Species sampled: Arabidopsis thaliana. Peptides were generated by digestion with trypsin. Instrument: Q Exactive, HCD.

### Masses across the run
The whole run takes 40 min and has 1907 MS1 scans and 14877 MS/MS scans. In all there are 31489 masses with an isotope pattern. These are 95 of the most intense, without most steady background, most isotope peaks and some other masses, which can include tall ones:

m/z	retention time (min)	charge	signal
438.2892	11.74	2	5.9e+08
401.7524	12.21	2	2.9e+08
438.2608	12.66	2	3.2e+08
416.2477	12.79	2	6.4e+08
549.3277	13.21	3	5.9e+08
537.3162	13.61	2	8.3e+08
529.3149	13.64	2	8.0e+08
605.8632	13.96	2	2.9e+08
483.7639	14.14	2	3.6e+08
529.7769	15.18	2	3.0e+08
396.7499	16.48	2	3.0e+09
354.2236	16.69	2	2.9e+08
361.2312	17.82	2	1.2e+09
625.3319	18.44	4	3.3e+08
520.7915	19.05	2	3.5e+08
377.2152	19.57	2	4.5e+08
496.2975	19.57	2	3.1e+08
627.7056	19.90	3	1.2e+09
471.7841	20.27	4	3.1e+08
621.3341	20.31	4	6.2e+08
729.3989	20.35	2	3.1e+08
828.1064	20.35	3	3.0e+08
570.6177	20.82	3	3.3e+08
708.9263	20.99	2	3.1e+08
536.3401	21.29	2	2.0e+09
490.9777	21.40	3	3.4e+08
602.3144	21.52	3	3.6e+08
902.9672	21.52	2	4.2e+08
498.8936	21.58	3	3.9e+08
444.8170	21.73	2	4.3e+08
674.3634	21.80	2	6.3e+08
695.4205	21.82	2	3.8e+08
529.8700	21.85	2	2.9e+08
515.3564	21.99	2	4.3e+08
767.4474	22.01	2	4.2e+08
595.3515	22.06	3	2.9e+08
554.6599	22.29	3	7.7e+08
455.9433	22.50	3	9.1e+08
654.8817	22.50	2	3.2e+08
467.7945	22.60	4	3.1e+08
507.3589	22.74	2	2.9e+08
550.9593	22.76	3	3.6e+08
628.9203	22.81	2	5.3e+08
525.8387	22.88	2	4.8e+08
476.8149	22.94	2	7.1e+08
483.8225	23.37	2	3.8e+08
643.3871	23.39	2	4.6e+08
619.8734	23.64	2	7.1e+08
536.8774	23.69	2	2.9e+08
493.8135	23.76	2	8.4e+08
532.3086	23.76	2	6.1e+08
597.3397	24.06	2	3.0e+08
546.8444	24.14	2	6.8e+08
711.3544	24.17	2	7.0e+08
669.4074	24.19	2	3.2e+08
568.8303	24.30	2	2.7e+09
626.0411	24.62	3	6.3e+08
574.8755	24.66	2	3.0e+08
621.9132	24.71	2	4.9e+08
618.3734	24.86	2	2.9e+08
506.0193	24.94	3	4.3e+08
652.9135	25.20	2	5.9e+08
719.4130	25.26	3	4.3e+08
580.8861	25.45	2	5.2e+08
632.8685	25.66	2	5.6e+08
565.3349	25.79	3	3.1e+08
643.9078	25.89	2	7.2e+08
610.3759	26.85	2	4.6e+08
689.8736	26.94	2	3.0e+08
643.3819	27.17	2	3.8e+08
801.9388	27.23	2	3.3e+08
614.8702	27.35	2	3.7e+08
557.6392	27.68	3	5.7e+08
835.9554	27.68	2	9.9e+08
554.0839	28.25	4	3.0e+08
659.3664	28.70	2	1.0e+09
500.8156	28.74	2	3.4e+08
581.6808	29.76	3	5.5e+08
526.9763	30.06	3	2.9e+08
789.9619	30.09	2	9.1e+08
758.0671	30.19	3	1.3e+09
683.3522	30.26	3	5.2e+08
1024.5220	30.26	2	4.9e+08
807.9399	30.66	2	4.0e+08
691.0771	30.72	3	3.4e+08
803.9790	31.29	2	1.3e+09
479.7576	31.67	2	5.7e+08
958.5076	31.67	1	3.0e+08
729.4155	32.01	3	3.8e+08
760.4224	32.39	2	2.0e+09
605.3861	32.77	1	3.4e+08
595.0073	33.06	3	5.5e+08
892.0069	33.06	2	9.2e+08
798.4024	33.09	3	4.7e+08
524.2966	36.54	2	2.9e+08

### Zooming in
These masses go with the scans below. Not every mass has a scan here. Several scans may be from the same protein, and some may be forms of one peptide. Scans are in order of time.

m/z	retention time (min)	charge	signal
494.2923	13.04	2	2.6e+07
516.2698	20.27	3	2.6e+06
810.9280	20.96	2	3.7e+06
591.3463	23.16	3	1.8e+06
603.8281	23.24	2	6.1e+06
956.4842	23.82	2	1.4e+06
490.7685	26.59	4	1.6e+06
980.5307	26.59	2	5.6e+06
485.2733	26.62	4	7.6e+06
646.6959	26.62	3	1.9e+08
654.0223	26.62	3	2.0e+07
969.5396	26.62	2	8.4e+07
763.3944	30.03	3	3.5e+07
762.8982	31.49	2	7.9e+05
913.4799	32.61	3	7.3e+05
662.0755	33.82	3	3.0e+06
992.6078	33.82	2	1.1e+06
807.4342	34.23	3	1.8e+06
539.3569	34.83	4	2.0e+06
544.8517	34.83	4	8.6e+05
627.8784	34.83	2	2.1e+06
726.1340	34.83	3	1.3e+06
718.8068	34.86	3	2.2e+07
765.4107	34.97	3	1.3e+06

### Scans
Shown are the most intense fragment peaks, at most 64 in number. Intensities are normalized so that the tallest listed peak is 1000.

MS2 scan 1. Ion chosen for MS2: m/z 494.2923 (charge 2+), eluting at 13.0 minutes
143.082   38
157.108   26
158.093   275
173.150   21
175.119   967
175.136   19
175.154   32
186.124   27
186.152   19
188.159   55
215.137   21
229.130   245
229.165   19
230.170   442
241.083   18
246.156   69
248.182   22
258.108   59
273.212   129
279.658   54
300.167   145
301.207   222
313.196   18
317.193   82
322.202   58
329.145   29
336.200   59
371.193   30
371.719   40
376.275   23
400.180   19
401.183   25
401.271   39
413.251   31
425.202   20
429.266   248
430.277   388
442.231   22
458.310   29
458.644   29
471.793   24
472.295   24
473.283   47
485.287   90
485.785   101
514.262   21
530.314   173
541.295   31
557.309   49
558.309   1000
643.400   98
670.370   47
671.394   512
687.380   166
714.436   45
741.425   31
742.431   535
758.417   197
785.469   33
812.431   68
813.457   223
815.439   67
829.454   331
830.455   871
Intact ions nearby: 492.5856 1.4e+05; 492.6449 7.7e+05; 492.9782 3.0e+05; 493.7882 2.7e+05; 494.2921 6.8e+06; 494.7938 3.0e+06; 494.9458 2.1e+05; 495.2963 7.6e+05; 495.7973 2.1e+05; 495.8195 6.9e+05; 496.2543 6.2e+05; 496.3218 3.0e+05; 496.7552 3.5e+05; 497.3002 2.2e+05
First choice: (tmt)-AQEIAAR
Confidence in the match: very strong
From: Methylcrotonoyl-CoA carboxylase beta chain, mitochondrial (MCCB, Q9LDD8)
Identified fragments:
558.309  b3+
175.119  y1+
742.431  b5+
671.394  b4+
230.170  cleaved tag
430.277  y4+
158.093  y1-NH3+
429.266  b2+
229.130  y2-NH3+
301.207  b1+
530.314  a3+
687.380  y6+
300.167  y3-NH3+
273.212  a1+
485.785  precursor-NH3++
643.400  a4+
485.287  precursor-H2O++
317.193  y3+
246.156  y2+
258.108  int. QE
714.436  a5+
401.271  a2+
143.082  int. AA
413.251  y4-NH3+
371.193  int. QEI
157.108  y1-H2O+
442.231  int. QEIA

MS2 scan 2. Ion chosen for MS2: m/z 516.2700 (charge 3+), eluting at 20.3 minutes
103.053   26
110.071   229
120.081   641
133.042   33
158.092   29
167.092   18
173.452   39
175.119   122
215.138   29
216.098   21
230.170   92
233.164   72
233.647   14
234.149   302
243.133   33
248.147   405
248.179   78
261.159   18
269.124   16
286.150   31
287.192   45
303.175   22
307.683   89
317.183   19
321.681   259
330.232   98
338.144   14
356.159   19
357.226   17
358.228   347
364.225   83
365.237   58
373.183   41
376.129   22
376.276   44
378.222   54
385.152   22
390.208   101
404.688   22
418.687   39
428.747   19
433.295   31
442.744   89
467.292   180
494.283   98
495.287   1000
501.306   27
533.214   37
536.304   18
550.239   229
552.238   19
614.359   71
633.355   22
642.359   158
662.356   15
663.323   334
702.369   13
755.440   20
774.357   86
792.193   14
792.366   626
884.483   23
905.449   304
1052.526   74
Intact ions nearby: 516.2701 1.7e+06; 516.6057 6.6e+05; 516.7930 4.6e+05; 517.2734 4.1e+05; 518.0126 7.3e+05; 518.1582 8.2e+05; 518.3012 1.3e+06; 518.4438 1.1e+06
First choice: (tmt)-GAHFIELC(cam)SQR
Confidence in the match: very strong
From: Methylcrotonoyl-CoA carboxylase beta chain, mitochondrial (MCCB, Q9LDD8)
Identified fragments:
495.287  b3+
120.081  imm F
792.366  y6+
248.147  b3++
358.228  b2+
663.323  y5+
905.449  y7+
321.681  b4++
550.239  y4+
110.071  imm H
467.292  a3+
642.359  b4+
175.119  y1+
390.208  y3+
330.232  a2+
230.170  cleaved tag
442.744  b6++
774.357  y6-H2O+
1052.526  y8+
233.164  int. FI-CO
614.359  a4+
378.222  b5++
287.192  b1+
373.183  y3-NH3+
533.214  y4-NH3+
133.042  imm C(cam)
243.133  int. IE
286.150  y2-NH3+
215.138  int. IE-CO
158.092  y1-NH3+
884.483  b6+
303.175  y2+
376.129  int. C(cam)SQ
216.098  int. SQ
755.440  b5+
261.159  int. FI

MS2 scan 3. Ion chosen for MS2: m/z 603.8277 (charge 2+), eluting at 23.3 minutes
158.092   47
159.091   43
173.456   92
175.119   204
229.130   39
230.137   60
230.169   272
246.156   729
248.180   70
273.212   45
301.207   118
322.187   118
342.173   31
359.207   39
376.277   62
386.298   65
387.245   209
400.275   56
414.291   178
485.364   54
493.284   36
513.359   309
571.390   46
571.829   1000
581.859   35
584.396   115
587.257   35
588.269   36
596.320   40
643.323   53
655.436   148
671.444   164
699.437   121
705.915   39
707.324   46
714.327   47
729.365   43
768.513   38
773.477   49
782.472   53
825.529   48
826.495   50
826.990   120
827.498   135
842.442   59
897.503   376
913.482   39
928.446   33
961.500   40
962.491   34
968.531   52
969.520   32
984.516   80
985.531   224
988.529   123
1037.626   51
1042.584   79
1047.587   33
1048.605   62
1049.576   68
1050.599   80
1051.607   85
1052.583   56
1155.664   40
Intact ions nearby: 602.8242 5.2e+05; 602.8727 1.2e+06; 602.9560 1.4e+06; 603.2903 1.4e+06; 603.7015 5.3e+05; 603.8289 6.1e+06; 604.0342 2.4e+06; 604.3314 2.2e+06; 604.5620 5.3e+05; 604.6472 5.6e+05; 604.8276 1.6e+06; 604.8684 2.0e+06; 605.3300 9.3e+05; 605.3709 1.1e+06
First choice: (tmt)-AIVWM(ox)DAR
Confidence in the match: very strong
From: Glycerol kinase (GLPK, Q9M8L4)
Identified fragments:
571.829  precursor-CH4SO++
246.156  y2+
897.503  b6-CH4SO+
513.359  b3+
230.169  cleaved tag
175.119  y1+
414.291  b2+
671.444  a4+
699.437  b4+
301.207  b1+
386.298  a2+
485.364  a3+
782.472  b5-CH4SO+
158.092  y1-NH3+
273.212  a1+
729.365  y6-CH4SO+
159.091  imm W
961.500  b6+
229.130  y2-NH3+

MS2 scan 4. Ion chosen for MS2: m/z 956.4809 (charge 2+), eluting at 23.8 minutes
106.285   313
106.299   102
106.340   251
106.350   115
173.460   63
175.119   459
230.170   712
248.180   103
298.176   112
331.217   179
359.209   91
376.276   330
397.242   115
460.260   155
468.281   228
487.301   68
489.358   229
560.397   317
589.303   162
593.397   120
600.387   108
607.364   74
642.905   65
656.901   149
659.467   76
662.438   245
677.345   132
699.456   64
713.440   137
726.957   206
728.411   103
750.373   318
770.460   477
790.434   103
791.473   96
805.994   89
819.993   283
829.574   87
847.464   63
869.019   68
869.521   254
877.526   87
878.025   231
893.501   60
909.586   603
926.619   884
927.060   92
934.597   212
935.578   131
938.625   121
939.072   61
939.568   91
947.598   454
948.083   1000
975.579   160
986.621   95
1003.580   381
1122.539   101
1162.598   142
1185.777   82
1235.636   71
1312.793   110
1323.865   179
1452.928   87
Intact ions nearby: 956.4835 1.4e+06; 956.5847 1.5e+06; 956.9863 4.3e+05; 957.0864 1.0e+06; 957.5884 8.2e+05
First choice: (tmt)-ENGFIGSIDQGTTSTR
Confidence in the match: strong
From: Glycerol kinase (GLPK, Q9M8L4)
Identified fragments:
230.170  cleaved tag
175.119  y1+
750.373  y7+
331.217  a1+
1162.598  b9+
677.345  b4+
790.434  b5+
1122.539  y11+
359.209  b1+
1235.636  y12+
847.464  b6+
Looks chimeric with: (tmt)-TEEGK(tmt)PLVLNVVR (2+, m/z 956.58): b2+ 460.260, y4+ 487.301, b3+ 589.303, y5+ 600.387, y6+ 699.456, y8+ 909.586, b5+ 1003.580, b8+ 1312.793, y10+ 1323.865

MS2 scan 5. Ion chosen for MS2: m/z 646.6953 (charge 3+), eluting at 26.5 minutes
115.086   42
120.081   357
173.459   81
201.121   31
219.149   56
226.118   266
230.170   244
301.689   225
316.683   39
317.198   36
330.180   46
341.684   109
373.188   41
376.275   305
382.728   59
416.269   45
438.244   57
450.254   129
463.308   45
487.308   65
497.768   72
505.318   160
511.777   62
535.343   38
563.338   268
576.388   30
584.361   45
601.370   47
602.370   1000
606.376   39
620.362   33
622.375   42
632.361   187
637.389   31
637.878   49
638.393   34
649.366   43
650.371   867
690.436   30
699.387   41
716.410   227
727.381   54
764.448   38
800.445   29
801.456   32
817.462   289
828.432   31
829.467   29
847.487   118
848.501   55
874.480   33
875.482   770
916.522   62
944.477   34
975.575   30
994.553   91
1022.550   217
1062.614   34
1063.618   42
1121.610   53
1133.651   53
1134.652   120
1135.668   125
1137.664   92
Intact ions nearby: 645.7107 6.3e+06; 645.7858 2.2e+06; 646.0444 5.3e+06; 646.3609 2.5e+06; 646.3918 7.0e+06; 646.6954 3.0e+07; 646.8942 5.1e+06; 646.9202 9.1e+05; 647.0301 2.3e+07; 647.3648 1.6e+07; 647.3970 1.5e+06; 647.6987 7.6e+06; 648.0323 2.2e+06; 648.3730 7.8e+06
First choice: (tmt)-GYISPQFVTNPEK(tmt)
Confidence in the match: very strong
From: Chaperonin 60 subunit alpha 1, chloroplastic (CPN60A1, P21238)
Identified fragments:
602.370  y3+
650.371  b4+
875.482  b6+
120.081  imm F
376.275  y1+
817.462  y5+
563.338  b3+
226.118  int. PQ
230.170  cleaved tag
716.410  y4+
301.689  y3++
1022.550  b7+
632.361  b4-H2O+
505.318  y2+
450.254  b2+
847.487  a6+
994.553  a7+
487.308  y2-H2O+
916.522  y6+
1121.610  b8+
584.361  y3-H2O+
622.375  a4+
699.387  y4-NH3+
373.188  int. PQF
535.343  a3+
201.121  int. IS

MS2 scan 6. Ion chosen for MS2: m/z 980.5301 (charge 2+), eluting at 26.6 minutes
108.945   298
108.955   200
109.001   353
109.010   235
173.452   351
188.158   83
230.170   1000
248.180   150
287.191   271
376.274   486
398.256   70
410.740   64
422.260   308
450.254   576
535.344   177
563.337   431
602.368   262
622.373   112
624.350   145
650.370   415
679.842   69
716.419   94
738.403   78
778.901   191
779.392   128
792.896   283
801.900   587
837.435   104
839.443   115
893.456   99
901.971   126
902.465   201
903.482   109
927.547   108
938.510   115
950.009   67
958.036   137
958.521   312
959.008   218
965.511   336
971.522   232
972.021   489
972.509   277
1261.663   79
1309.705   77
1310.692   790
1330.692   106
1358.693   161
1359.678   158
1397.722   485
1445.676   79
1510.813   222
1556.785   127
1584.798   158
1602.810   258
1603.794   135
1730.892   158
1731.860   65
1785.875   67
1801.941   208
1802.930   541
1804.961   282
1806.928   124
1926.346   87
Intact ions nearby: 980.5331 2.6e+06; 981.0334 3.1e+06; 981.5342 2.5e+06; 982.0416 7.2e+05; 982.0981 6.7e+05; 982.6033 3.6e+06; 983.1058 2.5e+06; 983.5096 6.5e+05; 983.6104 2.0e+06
Against scan 5, this peptide measures about 21.98 Da heavier. The peaks in common include that scan's b2+, b3+, b4+ and y1+. Moved by the same mass: that scan's y3+ to 624.350, y4+ to 738.403, y5+ to 839.443, y6+ to 938.510.
First choice: (tmt)-GYISPQFVTNPEK(tmt) with a sodium ion in place of a proton (+21.982 Da) (unlocalised)
Confidence in the match: strong
From: Chaperonin 60 subunit alpha 1, chloroplastic (CPN60A1, P21238)
Identified fragments:
230.170  cleaved tag
1310.692  y9+
450.254  b2+
972.021  precursor-NH3++
376.274  y1+
1397.722  y10+
563.337  b3+
650.370  b4+
422.260  a2+
287.191  b1+
971.522  precursor-H2O++
1510.813  y11+
535.344  a3+
1584.798  b12+
624.350  y3+
1556.785  a12+
938.510  y6+
839.443  y5+
622.373  a4+
837.435  y12++
738.403  y4+

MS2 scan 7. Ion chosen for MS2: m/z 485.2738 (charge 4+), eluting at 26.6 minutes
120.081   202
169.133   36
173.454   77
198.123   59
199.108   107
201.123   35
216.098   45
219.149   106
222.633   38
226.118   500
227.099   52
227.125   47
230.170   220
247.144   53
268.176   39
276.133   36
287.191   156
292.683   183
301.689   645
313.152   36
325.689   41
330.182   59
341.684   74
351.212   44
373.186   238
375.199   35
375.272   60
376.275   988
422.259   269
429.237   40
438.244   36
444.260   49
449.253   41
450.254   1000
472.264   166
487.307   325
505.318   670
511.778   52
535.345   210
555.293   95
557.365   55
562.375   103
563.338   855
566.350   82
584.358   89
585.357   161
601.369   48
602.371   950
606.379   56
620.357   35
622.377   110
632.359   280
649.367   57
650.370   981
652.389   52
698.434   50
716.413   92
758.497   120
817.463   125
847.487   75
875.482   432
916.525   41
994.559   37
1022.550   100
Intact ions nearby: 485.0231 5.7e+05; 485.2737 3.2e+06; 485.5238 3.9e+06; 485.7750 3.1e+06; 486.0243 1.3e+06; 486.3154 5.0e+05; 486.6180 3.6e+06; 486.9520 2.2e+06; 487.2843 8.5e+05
Same neutral mass as scan 5, in a different charge state and at about the same time. The peaks in common include that scan's b7+, y1+, y2+, y3+, y3++, y4+, y5+ and y6+.
First choice: (tmt)-GYISPQFVTNPEK(tmt)
Confidence in the match: very strong
From: Chaperonin 60 subunit alpha 1, chloroplastic (CPN60A1, P21238)
Identified fragments:
450.254  b2+
376.275  y1+
650.370  b4+
602.371  y3+
563.338  b3+
505.318  y2+
301.689  y3++
226.118  int. PQ
875.482  b6+
487.307  y2-H2O+
632.359  b4-H2O+
422.259  a2+
373.186  int. PQF
230.170  cleaved tag
535.345  a3+
120.081  imm F
292.683  y3-H2O++
287.191  b1+
817.463  y5+
622.377  a4+
219.149  int. FV-CO
1022.550  b7+
716.413  y4+
584.358  y3-H2O+
847.487  a6+
198.123  int. PQ-CO
247.144  int. FV
216.098  int. TN
916.525  y6+
994.559  a7+
313.152  int. SPQ
276.133  int. QF
201.123  int. IS
Looks chimeric with: (tmt)-AGNLIPVSVK(tmt) (3+, m/z 485.98): y3+ 562.375, b4+ 585.357, b5+ 698.434, y5+ 758.497

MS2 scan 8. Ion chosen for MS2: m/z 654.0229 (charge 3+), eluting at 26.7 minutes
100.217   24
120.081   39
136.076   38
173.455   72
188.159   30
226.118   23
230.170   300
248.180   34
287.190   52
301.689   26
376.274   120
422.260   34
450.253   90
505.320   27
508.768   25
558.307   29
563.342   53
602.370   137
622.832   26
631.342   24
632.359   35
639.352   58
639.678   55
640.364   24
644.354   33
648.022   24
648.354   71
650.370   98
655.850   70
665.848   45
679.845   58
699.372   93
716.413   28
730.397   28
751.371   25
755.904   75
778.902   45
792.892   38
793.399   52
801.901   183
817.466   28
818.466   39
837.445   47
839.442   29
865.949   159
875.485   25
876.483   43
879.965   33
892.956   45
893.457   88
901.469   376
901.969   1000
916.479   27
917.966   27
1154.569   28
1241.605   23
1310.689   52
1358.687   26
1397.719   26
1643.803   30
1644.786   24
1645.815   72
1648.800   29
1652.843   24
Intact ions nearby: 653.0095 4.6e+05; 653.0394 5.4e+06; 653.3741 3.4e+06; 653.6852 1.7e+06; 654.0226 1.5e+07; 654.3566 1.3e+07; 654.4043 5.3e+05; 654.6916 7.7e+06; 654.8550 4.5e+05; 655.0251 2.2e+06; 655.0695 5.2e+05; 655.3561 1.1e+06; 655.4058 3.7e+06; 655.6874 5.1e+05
The same neutral mass and time as scan 6, whose b2+, b3+, b4+, y5+, y9+, y10+ and y12++ recur. So this is probably the same peptide, although on its own this scan gives no match.
First choice: unassigned

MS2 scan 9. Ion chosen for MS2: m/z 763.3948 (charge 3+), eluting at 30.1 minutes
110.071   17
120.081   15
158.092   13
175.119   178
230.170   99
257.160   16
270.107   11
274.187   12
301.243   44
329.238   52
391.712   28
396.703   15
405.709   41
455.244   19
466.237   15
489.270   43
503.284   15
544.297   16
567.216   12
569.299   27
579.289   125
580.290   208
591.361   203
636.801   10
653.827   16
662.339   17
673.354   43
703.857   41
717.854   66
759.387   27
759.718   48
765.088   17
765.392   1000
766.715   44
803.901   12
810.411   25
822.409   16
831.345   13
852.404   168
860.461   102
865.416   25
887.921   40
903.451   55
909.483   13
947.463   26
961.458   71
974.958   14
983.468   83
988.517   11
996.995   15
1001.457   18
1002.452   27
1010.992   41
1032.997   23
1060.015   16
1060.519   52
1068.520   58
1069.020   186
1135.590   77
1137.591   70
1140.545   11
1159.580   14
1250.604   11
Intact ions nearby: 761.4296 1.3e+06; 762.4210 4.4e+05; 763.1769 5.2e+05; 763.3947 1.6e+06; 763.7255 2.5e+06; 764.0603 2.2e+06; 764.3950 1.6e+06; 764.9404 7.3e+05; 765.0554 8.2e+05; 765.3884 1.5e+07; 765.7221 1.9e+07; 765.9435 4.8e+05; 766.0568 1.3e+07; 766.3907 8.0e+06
First choice: no reliable match

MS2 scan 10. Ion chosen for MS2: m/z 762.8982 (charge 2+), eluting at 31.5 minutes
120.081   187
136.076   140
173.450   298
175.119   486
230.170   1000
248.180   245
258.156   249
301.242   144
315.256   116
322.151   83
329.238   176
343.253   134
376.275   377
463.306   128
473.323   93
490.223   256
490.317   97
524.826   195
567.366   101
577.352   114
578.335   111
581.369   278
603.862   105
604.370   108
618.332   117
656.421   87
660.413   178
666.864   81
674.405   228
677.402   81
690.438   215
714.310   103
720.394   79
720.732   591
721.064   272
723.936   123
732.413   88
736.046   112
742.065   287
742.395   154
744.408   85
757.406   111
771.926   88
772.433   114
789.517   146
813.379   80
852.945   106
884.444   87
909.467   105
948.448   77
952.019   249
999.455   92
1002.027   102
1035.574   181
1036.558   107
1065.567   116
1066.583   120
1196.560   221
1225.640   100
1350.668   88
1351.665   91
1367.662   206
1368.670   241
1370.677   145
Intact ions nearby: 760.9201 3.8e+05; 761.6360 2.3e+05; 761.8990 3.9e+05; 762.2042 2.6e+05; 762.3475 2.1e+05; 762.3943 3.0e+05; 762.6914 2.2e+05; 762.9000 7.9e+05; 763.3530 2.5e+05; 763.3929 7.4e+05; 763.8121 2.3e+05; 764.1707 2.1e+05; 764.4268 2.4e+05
First choice: (tmt)-VTFLVMDEADR
Confidence in the match: very strong
From: DEAD-box ATP-dependent RNA helicase 42 (RH42, Q8H0U8)
Identified fragments:
230.170  cleaved tag
175.119  y1+
490.223  y4+
1196.560  y10+
690.438  b4+
120.081  imm F
1035.574  b7+
329.238  b1+
789.517  b5+
301.242  a1+
577.352  b3+
1351.665  b10+ iso1
1350.668  b10+
948.448  y8+

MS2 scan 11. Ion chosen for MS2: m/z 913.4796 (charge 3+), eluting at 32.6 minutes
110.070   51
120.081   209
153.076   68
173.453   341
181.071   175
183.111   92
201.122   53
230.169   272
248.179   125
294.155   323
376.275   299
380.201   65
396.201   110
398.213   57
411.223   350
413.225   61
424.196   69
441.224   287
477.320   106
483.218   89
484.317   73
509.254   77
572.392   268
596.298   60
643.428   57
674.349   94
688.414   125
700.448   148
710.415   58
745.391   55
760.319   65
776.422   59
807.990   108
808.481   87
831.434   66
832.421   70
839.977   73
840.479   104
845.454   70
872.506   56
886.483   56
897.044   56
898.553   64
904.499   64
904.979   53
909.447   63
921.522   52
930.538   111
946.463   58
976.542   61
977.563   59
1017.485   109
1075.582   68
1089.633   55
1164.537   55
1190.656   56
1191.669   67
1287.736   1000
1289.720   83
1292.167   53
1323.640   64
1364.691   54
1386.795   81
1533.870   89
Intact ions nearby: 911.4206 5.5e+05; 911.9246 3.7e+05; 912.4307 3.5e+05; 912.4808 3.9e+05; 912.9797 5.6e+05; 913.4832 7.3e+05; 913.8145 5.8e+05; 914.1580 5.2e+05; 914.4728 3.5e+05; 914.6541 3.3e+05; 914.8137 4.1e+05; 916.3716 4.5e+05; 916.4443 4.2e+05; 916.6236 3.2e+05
First choice: (tmt)-SVEEASNAM(ox)SLDGIIFEGAPVK(tmt)
Confidence in the match: very strong
From: Splicing factor U2af large subunit A (U2AF65A, O23212)
Identified fragments:
376.275  y1+
230.169  cleaved tag
572.392  y3+
120.081  imm F
700.448  y5+
1017.485  b8+
674.349  b4+
832.421  b6+
976.542  y7+
946.463  b7+
643.428  y4+
1164.537  b9+
745.391  b5+
1089.633  y8+

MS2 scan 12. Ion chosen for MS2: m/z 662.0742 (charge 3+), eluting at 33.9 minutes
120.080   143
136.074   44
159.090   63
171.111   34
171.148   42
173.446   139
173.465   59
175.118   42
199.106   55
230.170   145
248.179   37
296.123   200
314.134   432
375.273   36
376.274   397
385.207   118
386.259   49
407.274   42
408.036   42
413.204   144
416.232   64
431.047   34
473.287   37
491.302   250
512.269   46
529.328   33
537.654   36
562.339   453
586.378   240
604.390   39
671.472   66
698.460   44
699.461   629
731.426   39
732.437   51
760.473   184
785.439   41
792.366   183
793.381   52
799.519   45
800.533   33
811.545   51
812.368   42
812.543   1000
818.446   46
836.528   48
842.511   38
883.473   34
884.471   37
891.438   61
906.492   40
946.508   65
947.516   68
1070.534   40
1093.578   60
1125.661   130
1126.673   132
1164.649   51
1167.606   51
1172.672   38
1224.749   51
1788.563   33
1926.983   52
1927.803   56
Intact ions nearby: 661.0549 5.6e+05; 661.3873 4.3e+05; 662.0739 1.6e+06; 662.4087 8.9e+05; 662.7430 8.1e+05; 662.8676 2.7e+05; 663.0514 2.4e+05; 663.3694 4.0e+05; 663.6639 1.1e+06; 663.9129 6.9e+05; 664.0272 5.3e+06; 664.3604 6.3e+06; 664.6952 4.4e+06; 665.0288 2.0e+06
First choice: (tmt)-GVSLLLPTDVVVADK(tmt)
Confidence in the match: very strong
From: Phosphoglycerate kinase 1, chloroplastic (PGK1, Q9LD57)
Identified fragments:
812.543  b6+
699.461  b5+
562.339  y3+
314.134  int. PTD
376.274  y1+
491.302  y2+
586.378  b4+
296.123  int. PTD-H2O
760.473  y5+
230.170  cleaved tag
413.204  int. PTDV
1126.673  b9+ iso1
1125.661  b9+
385.207  int. VVAD
199.106  int. PT
1224.749  b10+
386.259  b2+
512.269  int. PTDVV
1172.672  y9+
842.511  y6-NH3+
473.287  b3+
171.111  int. VA

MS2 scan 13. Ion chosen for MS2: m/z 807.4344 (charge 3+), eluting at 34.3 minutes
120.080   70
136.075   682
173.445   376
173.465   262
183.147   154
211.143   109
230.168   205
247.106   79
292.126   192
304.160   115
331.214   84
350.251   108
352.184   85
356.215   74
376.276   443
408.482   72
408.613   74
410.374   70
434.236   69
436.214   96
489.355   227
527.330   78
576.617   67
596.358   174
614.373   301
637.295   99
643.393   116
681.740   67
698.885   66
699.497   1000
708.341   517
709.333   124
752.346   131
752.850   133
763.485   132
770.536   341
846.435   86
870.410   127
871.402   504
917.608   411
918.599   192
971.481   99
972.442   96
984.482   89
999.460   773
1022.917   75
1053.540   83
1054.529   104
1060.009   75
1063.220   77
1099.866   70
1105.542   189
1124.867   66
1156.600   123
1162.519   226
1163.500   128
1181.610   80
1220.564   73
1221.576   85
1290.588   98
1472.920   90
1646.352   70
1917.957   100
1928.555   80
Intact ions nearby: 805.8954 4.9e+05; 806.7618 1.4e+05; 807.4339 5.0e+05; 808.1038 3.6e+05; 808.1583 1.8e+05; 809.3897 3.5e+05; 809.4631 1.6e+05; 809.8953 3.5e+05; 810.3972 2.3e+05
First choice: (tmt)-YEDAYQYQNVFAPLIK(tmt)
Confidence in the match: very strong
From: Regulator of nonsense transcripts 1 homolog (UPF1, Q9FJR0)
Identified fragments:
699.497  y4+
999.460  b6+
136.075  imm Y
708.341  b4+
871.402  b5+
376.276  y1+
917.608  y6+
770.536  y5+
489.355  y2+
1162.519  b7+
230.168  cleaved tag
183.147  int. PL-CO
211.143  int. PL
350.251  y4++
637.295  b3+
1290.588  b8+
120.080  imm F

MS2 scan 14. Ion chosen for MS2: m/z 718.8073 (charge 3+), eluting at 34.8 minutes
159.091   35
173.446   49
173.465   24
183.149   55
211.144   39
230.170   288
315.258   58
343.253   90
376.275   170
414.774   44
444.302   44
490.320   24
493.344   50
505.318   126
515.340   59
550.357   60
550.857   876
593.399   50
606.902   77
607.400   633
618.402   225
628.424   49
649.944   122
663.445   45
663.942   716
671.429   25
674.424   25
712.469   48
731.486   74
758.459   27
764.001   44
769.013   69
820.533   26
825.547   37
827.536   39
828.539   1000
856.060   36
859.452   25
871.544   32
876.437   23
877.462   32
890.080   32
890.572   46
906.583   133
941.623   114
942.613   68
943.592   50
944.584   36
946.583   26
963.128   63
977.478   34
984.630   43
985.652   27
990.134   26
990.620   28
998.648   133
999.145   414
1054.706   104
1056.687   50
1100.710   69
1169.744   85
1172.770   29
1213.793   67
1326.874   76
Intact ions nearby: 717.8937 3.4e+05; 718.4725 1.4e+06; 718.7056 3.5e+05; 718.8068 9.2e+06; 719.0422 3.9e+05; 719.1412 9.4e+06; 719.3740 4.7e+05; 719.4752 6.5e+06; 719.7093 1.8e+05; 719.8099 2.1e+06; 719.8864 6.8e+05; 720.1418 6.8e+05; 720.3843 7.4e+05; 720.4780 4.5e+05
First choice: (tmt)-ITAIK(tmt)DIIPILEK(tmt)
Confidence in the match: very strong
From: Chaperonin 60 subunit alpha 1, chloroplastic (CPN60A1, P21238)
Identified fragments:
828.539  y5+
550.857  b6++
663.942  b8++
607.400  b7++
230.170  cleaved tag
618.402  y3+
376.275  y1+
906.583  y12++
505.318  y2+
941.623  y6+
1054.706  y7+
343.253  b1+
1169.744  y8+
1326.874  b8+
731.486  y4+
769.013  b10++
1100.710  b6+
1213.793  b7+
515.340  b3+
315.258  a1+
183.149  int. IP-CO
493.344  b5++
628.424  b4+
712.469  b9++
764.001  y9++
414.774  y5++
444.302  b2+
211.144  int. IP
825.547  b11++
856.060  y11++
890.080  b12++

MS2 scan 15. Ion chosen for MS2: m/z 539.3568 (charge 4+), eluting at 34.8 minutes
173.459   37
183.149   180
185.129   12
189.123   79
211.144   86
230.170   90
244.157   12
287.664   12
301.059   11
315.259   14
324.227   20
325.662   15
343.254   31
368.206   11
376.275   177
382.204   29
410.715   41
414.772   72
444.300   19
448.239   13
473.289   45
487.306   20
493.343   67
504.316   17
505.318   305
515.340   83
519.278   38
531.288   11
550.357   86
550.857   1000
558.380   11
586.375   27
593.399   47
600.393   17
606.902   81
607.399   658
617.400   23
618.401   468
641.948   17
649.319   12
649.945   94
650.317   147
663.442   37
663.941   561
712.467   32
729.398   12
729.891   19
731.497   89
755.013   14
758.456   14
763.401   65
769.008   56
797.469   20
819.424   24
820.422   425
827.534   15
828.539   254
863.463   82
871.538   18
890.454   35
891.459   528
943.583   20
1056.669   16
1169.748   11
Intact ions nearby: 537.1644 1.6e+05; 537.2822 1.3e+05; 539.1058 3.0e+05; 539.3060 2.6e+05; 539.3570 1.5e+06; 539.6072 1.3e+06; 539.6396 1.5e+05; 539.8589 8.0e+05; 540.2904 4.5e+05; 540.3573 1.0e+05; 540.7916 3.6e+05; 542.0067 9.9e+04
Same neutral mass as scan 14, in a different charge state and at about the same time. The peaks in common include that scan's b8++, b9++, b10++, y1+, y2+, y3+, y5+ and y5++.
First choice: (tmt)-ITAIK(tmt)DIIPILEK(tmt)
Confidence in the match: very strong
From: Chaperonin 60 subunit alpha 1, chloroplastic (CPN60A1, P21238)
Identified fragments:
550.857  b6++
607.399  b7++
663.941  b8++
618.401  y3+
505.318  y2+
828.539  y5+
183.149  int. IP-CO
376.275  y1+
230.170  cleaved tag
211.144  int. IP
515.340  b3+
414.772  y5++
493.343  b5++
769.008  b10++
473.289  int. K(tmt)D
712.467  b9++
343.254  b1+
586.375  int. IK(tmt)D
324.227  int. IIP
487.306  y2-H2O+
444.300  b2+
600.393  y3-H2O+
315.259  a1+
185.129  int. AI
244.157  y2-H2O++

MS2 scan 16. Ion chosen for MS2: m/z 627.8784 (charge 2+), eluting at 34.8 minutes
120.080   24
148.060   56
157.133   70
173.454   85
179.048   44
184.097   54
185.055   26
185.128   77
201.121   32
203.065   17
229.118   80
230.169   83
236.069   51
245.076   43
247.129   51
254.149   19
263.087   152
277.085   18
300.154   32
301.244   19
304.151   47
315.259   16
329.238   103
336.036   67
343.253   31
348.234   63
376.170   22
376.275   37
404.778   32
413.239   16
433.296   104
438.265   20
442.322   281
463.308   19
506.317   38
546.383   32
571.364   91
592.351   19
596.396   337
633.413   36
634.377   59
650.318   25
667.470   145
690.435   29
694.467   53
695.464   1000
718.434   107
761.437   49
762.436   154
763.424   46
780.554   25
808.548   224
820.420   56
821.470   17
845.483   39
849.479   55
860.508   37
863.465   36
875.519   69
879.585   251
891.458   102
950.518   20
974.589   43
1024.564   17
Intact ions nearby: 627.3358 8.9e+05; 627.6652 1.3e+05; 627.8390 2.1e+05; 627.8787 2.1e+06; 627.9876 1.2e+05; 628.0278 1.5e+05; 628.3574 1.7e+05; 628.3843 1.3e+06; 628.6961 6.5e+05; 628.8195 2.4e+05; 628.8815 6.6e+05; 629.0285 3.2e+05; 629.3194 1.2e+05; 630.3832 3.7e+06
First choice: (tmt)-VLPGVIALDE
Confidence in the match: very strong
From: Phosphoglycerate kinase 1, chloroplastic (PGK1, Q9LD57)
Identified fragments:
695.464  b5+
596.396  b4+
442.322  b2+
879.585  b7+
808.548  b6+
263.087  y2+
667.470  a5+
329.238  b1+
230.169  cleaved tag
229.118  int. LD
185.128  int. IA
157.133  int. IA-CO
148.060  y1+
245.076  y2-H2O+
300.154  int. ALD
201.121  int. LD-CO
780.554  a6+
376.170  y3+
254.149  int. PGV
301.244  a1+
413.239  int. IALD

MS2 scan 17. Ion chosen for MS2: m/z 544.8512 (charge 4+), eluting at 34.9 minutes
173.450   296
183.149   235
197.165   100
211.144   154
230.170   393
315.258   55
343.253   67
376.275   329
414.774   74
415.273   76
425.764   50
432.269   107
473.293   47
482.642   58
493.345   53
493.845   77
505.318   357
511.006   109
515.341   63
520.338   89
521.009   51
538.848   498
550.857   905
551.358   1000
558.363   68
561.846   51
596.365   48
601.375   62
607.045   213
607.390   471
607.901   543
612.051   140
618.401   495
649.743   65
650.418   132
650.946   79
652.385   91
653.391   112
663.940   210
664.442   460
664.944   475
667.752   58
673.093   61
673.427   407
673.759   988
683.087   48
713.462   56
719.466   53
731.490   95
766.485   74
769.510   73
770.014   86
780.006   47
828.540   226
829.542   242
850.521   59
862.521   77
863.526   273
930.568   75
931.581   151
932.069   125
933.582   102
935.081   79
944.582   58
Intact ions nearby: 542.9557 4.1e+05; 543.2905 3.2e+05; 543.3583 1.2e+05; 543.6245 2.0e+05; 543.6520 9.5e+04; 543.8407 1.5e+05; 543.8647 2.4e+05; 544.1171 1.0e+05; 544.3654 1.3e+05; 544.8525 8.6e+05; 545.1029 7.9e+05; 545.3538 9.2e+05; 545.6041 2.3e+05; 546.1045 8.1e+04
First choice: no reliable match

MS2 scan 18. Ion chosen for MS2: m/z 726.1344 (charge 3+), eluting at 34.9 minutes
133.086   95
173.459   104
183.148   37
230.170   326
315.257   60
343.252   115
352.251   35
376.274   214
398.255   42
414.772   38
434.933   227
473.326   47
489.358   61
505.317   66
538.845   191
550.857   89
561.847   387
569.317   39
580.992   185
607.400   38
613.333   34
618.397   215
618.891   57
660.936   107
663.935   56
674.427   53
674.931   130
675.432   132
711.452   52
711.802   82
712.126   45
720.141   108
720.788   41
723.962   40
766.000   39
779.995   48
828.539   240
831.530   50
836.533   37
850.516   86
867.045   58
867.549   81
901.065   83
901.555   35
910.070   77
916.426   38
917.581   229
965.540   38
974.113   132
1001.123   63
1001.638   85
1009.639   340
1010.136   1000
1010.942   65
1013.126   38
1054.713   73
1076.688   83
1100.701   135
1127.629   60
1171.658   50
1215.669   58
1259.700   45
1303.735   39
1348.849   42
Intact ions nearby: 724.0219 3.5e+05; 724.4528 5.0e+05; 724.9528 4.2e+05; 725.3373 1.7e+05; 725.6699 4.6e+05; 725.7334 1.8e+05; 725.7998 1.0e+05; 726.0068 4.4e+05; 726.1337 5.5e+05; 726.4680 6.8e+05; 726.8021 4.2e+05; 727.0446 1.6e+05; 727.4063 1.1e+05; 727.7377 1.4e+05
First choice: unidentified

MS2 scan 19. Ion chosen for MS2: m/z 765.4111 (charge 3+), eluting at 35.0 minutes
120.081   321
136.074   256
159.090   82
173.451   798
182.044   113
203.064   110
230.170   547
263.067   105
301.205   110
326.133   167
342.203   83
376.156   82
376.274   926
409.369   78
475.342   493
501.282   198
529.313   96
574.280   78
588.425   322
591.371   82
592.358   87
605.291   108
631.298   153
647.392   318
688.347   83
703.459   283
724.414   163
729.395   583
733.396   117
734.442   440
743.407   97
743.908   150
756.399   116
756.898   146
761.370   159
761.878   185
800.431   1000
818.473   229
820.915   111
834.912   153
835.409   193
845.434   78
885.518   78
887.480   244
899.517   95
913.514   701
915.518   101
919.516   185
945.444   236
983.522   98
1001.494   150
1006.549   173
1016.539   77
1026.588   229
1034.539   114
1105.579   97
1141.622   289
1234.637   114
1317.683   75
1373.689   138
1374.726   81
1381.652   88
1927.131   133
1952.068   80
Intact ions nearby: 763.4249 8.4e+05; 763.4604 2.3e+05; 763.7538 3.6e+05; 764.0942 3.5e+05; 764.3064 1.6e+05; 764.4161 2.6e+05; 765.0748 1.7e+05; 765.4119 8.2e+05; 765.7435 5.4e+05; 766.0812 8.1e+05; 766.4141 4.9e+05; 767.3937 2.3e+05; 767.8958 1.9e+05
First choice: (tmt)-GVDLDALLDM(ox)STDDLVK(tmt)
Confidence in the match: very strong
From: Small ribosomal subunit protein uS19u (RPS15A, Q08112) (or a close relative)
Identified fragments:
800.431  b6+
376.274  y1+
913.514  b7+
729.395  b5+
230.170  cleaved tag
475.342  y2+
588.425  y3+
1141.622  b9+
703.459  y4+
1026.588  b8+
818.473  y5+
501.282  b3+
919.516  y6+
1006.549  y7+
263.067  int. DM(ox)
342.203  int. LLD
885.518  a7+

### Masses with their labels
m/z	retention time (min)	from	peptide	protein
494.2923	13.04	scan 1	(tmt)-AQEIAAR	MCCB
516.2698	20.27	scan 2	(tmt)-GAHFIELC(cam)SQR	MCCB
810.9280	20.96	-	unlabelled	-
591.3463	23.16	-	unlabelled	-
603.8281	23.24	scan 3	(tmt)-AIVWM(ox)DAR	GLPK
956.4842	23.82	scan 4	(tmt)-ENGFIGSIDQGTTSTR	GLPK
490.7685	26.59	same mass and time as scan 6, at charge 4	(tmt)-GYISPQFVTNPEK(tmt) with a sodium ion in place of a proton (+21.982 Da); the site is not settled	CPN60A1
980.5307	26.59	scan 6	(tmt)-GYISPQFVTNPEK(tmt) with a sodium ion in place of a proton (+21.982 Da); the site is not settled	CPN60A1
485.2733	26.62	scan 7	(tmt)-GYISPQFVTNPEK(tmt)	CPN60A1
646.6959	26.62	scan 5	(tmt)-GYISPQFVTNPEK(tmt)	CPN60A1
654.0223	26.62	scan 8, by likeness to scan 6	(tmt)-GYISPQFVTNPEK(tmt), carrying a sodium ion in place of a proton (+21.982 Da) at an undetermined site	CPN60A1
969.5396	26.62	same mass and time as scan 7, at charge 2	(tmt)-GYISPQFVTNPEK(tmt)	CPN60A1
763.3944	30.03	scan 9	unlabelled	-
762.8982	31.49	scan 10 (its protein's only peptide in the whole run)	(tmt)-VTFLVMDEADR	RH42 (rests on one peptide)
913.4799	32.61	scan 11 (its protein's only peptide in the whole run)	(tmt)-SVEEASNAM(ox)SLDGIIFEGAPVK(tmt)	U2AF65A (rests on one peptide)
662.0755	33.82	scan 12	(tmt)-GVSLLLPTDVVVADK(tmt)	PGK1
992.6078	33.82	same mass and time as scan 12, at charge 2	(tmt)-GVSLLLPTDVVVADK(tmt)	PGK1
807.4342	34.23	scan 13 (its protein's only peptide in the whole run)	(tmt)-YEDAYQYQNVFAPLIK(tmt)	UPF1 (rests on one peptide)
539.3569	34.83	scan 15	(tmt)-ITAIK(tmt)DIIPILEK(tmt)	CPN60A1
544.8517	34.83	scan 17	unlabelled	-
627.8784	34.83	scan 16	(tmt)-VLPGVIALDE	PGK1
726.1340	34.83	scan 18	unlabelled	-
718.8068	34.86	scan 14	(tmt)-ITAIK(tmt)DIIPILEK(tmt)	CPN60A1
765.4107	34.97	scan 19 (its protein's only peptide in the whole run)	(tmt)-GVDLDALLDM(ox)STDDLVK(tmt)	RPS15A (or a close relative) (rests on one peptide)

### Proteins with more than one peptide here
- Scans 1 and 2: 2 peptides of Methylcrotonoyl-CoA carboxylase beta chain, mitochondrial (MCCB, Q9LDD8). These scans cover residues 174-180 and 408-418 of its 587 residues.
- Scans 3 and 4: 2 peptides of Glycerol kinase (GLPK, Q9M8L4). These scans cover residues 4-19 and 106-113 of its 522 residues.
- Scans 5, 6, 7, 14 and 15: 2 peptides of Chaperonin 60 subunit alpha 1, chloroplastic (CPN60A1, P21238). These scans cover residues 242-254 and 271-283 of its 586 residues.
- Scans 12 and 16: 2 peptides of Phosphoglycerate kinase 1, chloroplastic (PGK1, Q9LD57). These scans cover residues 337-351 and 466-475 of its 481 residues.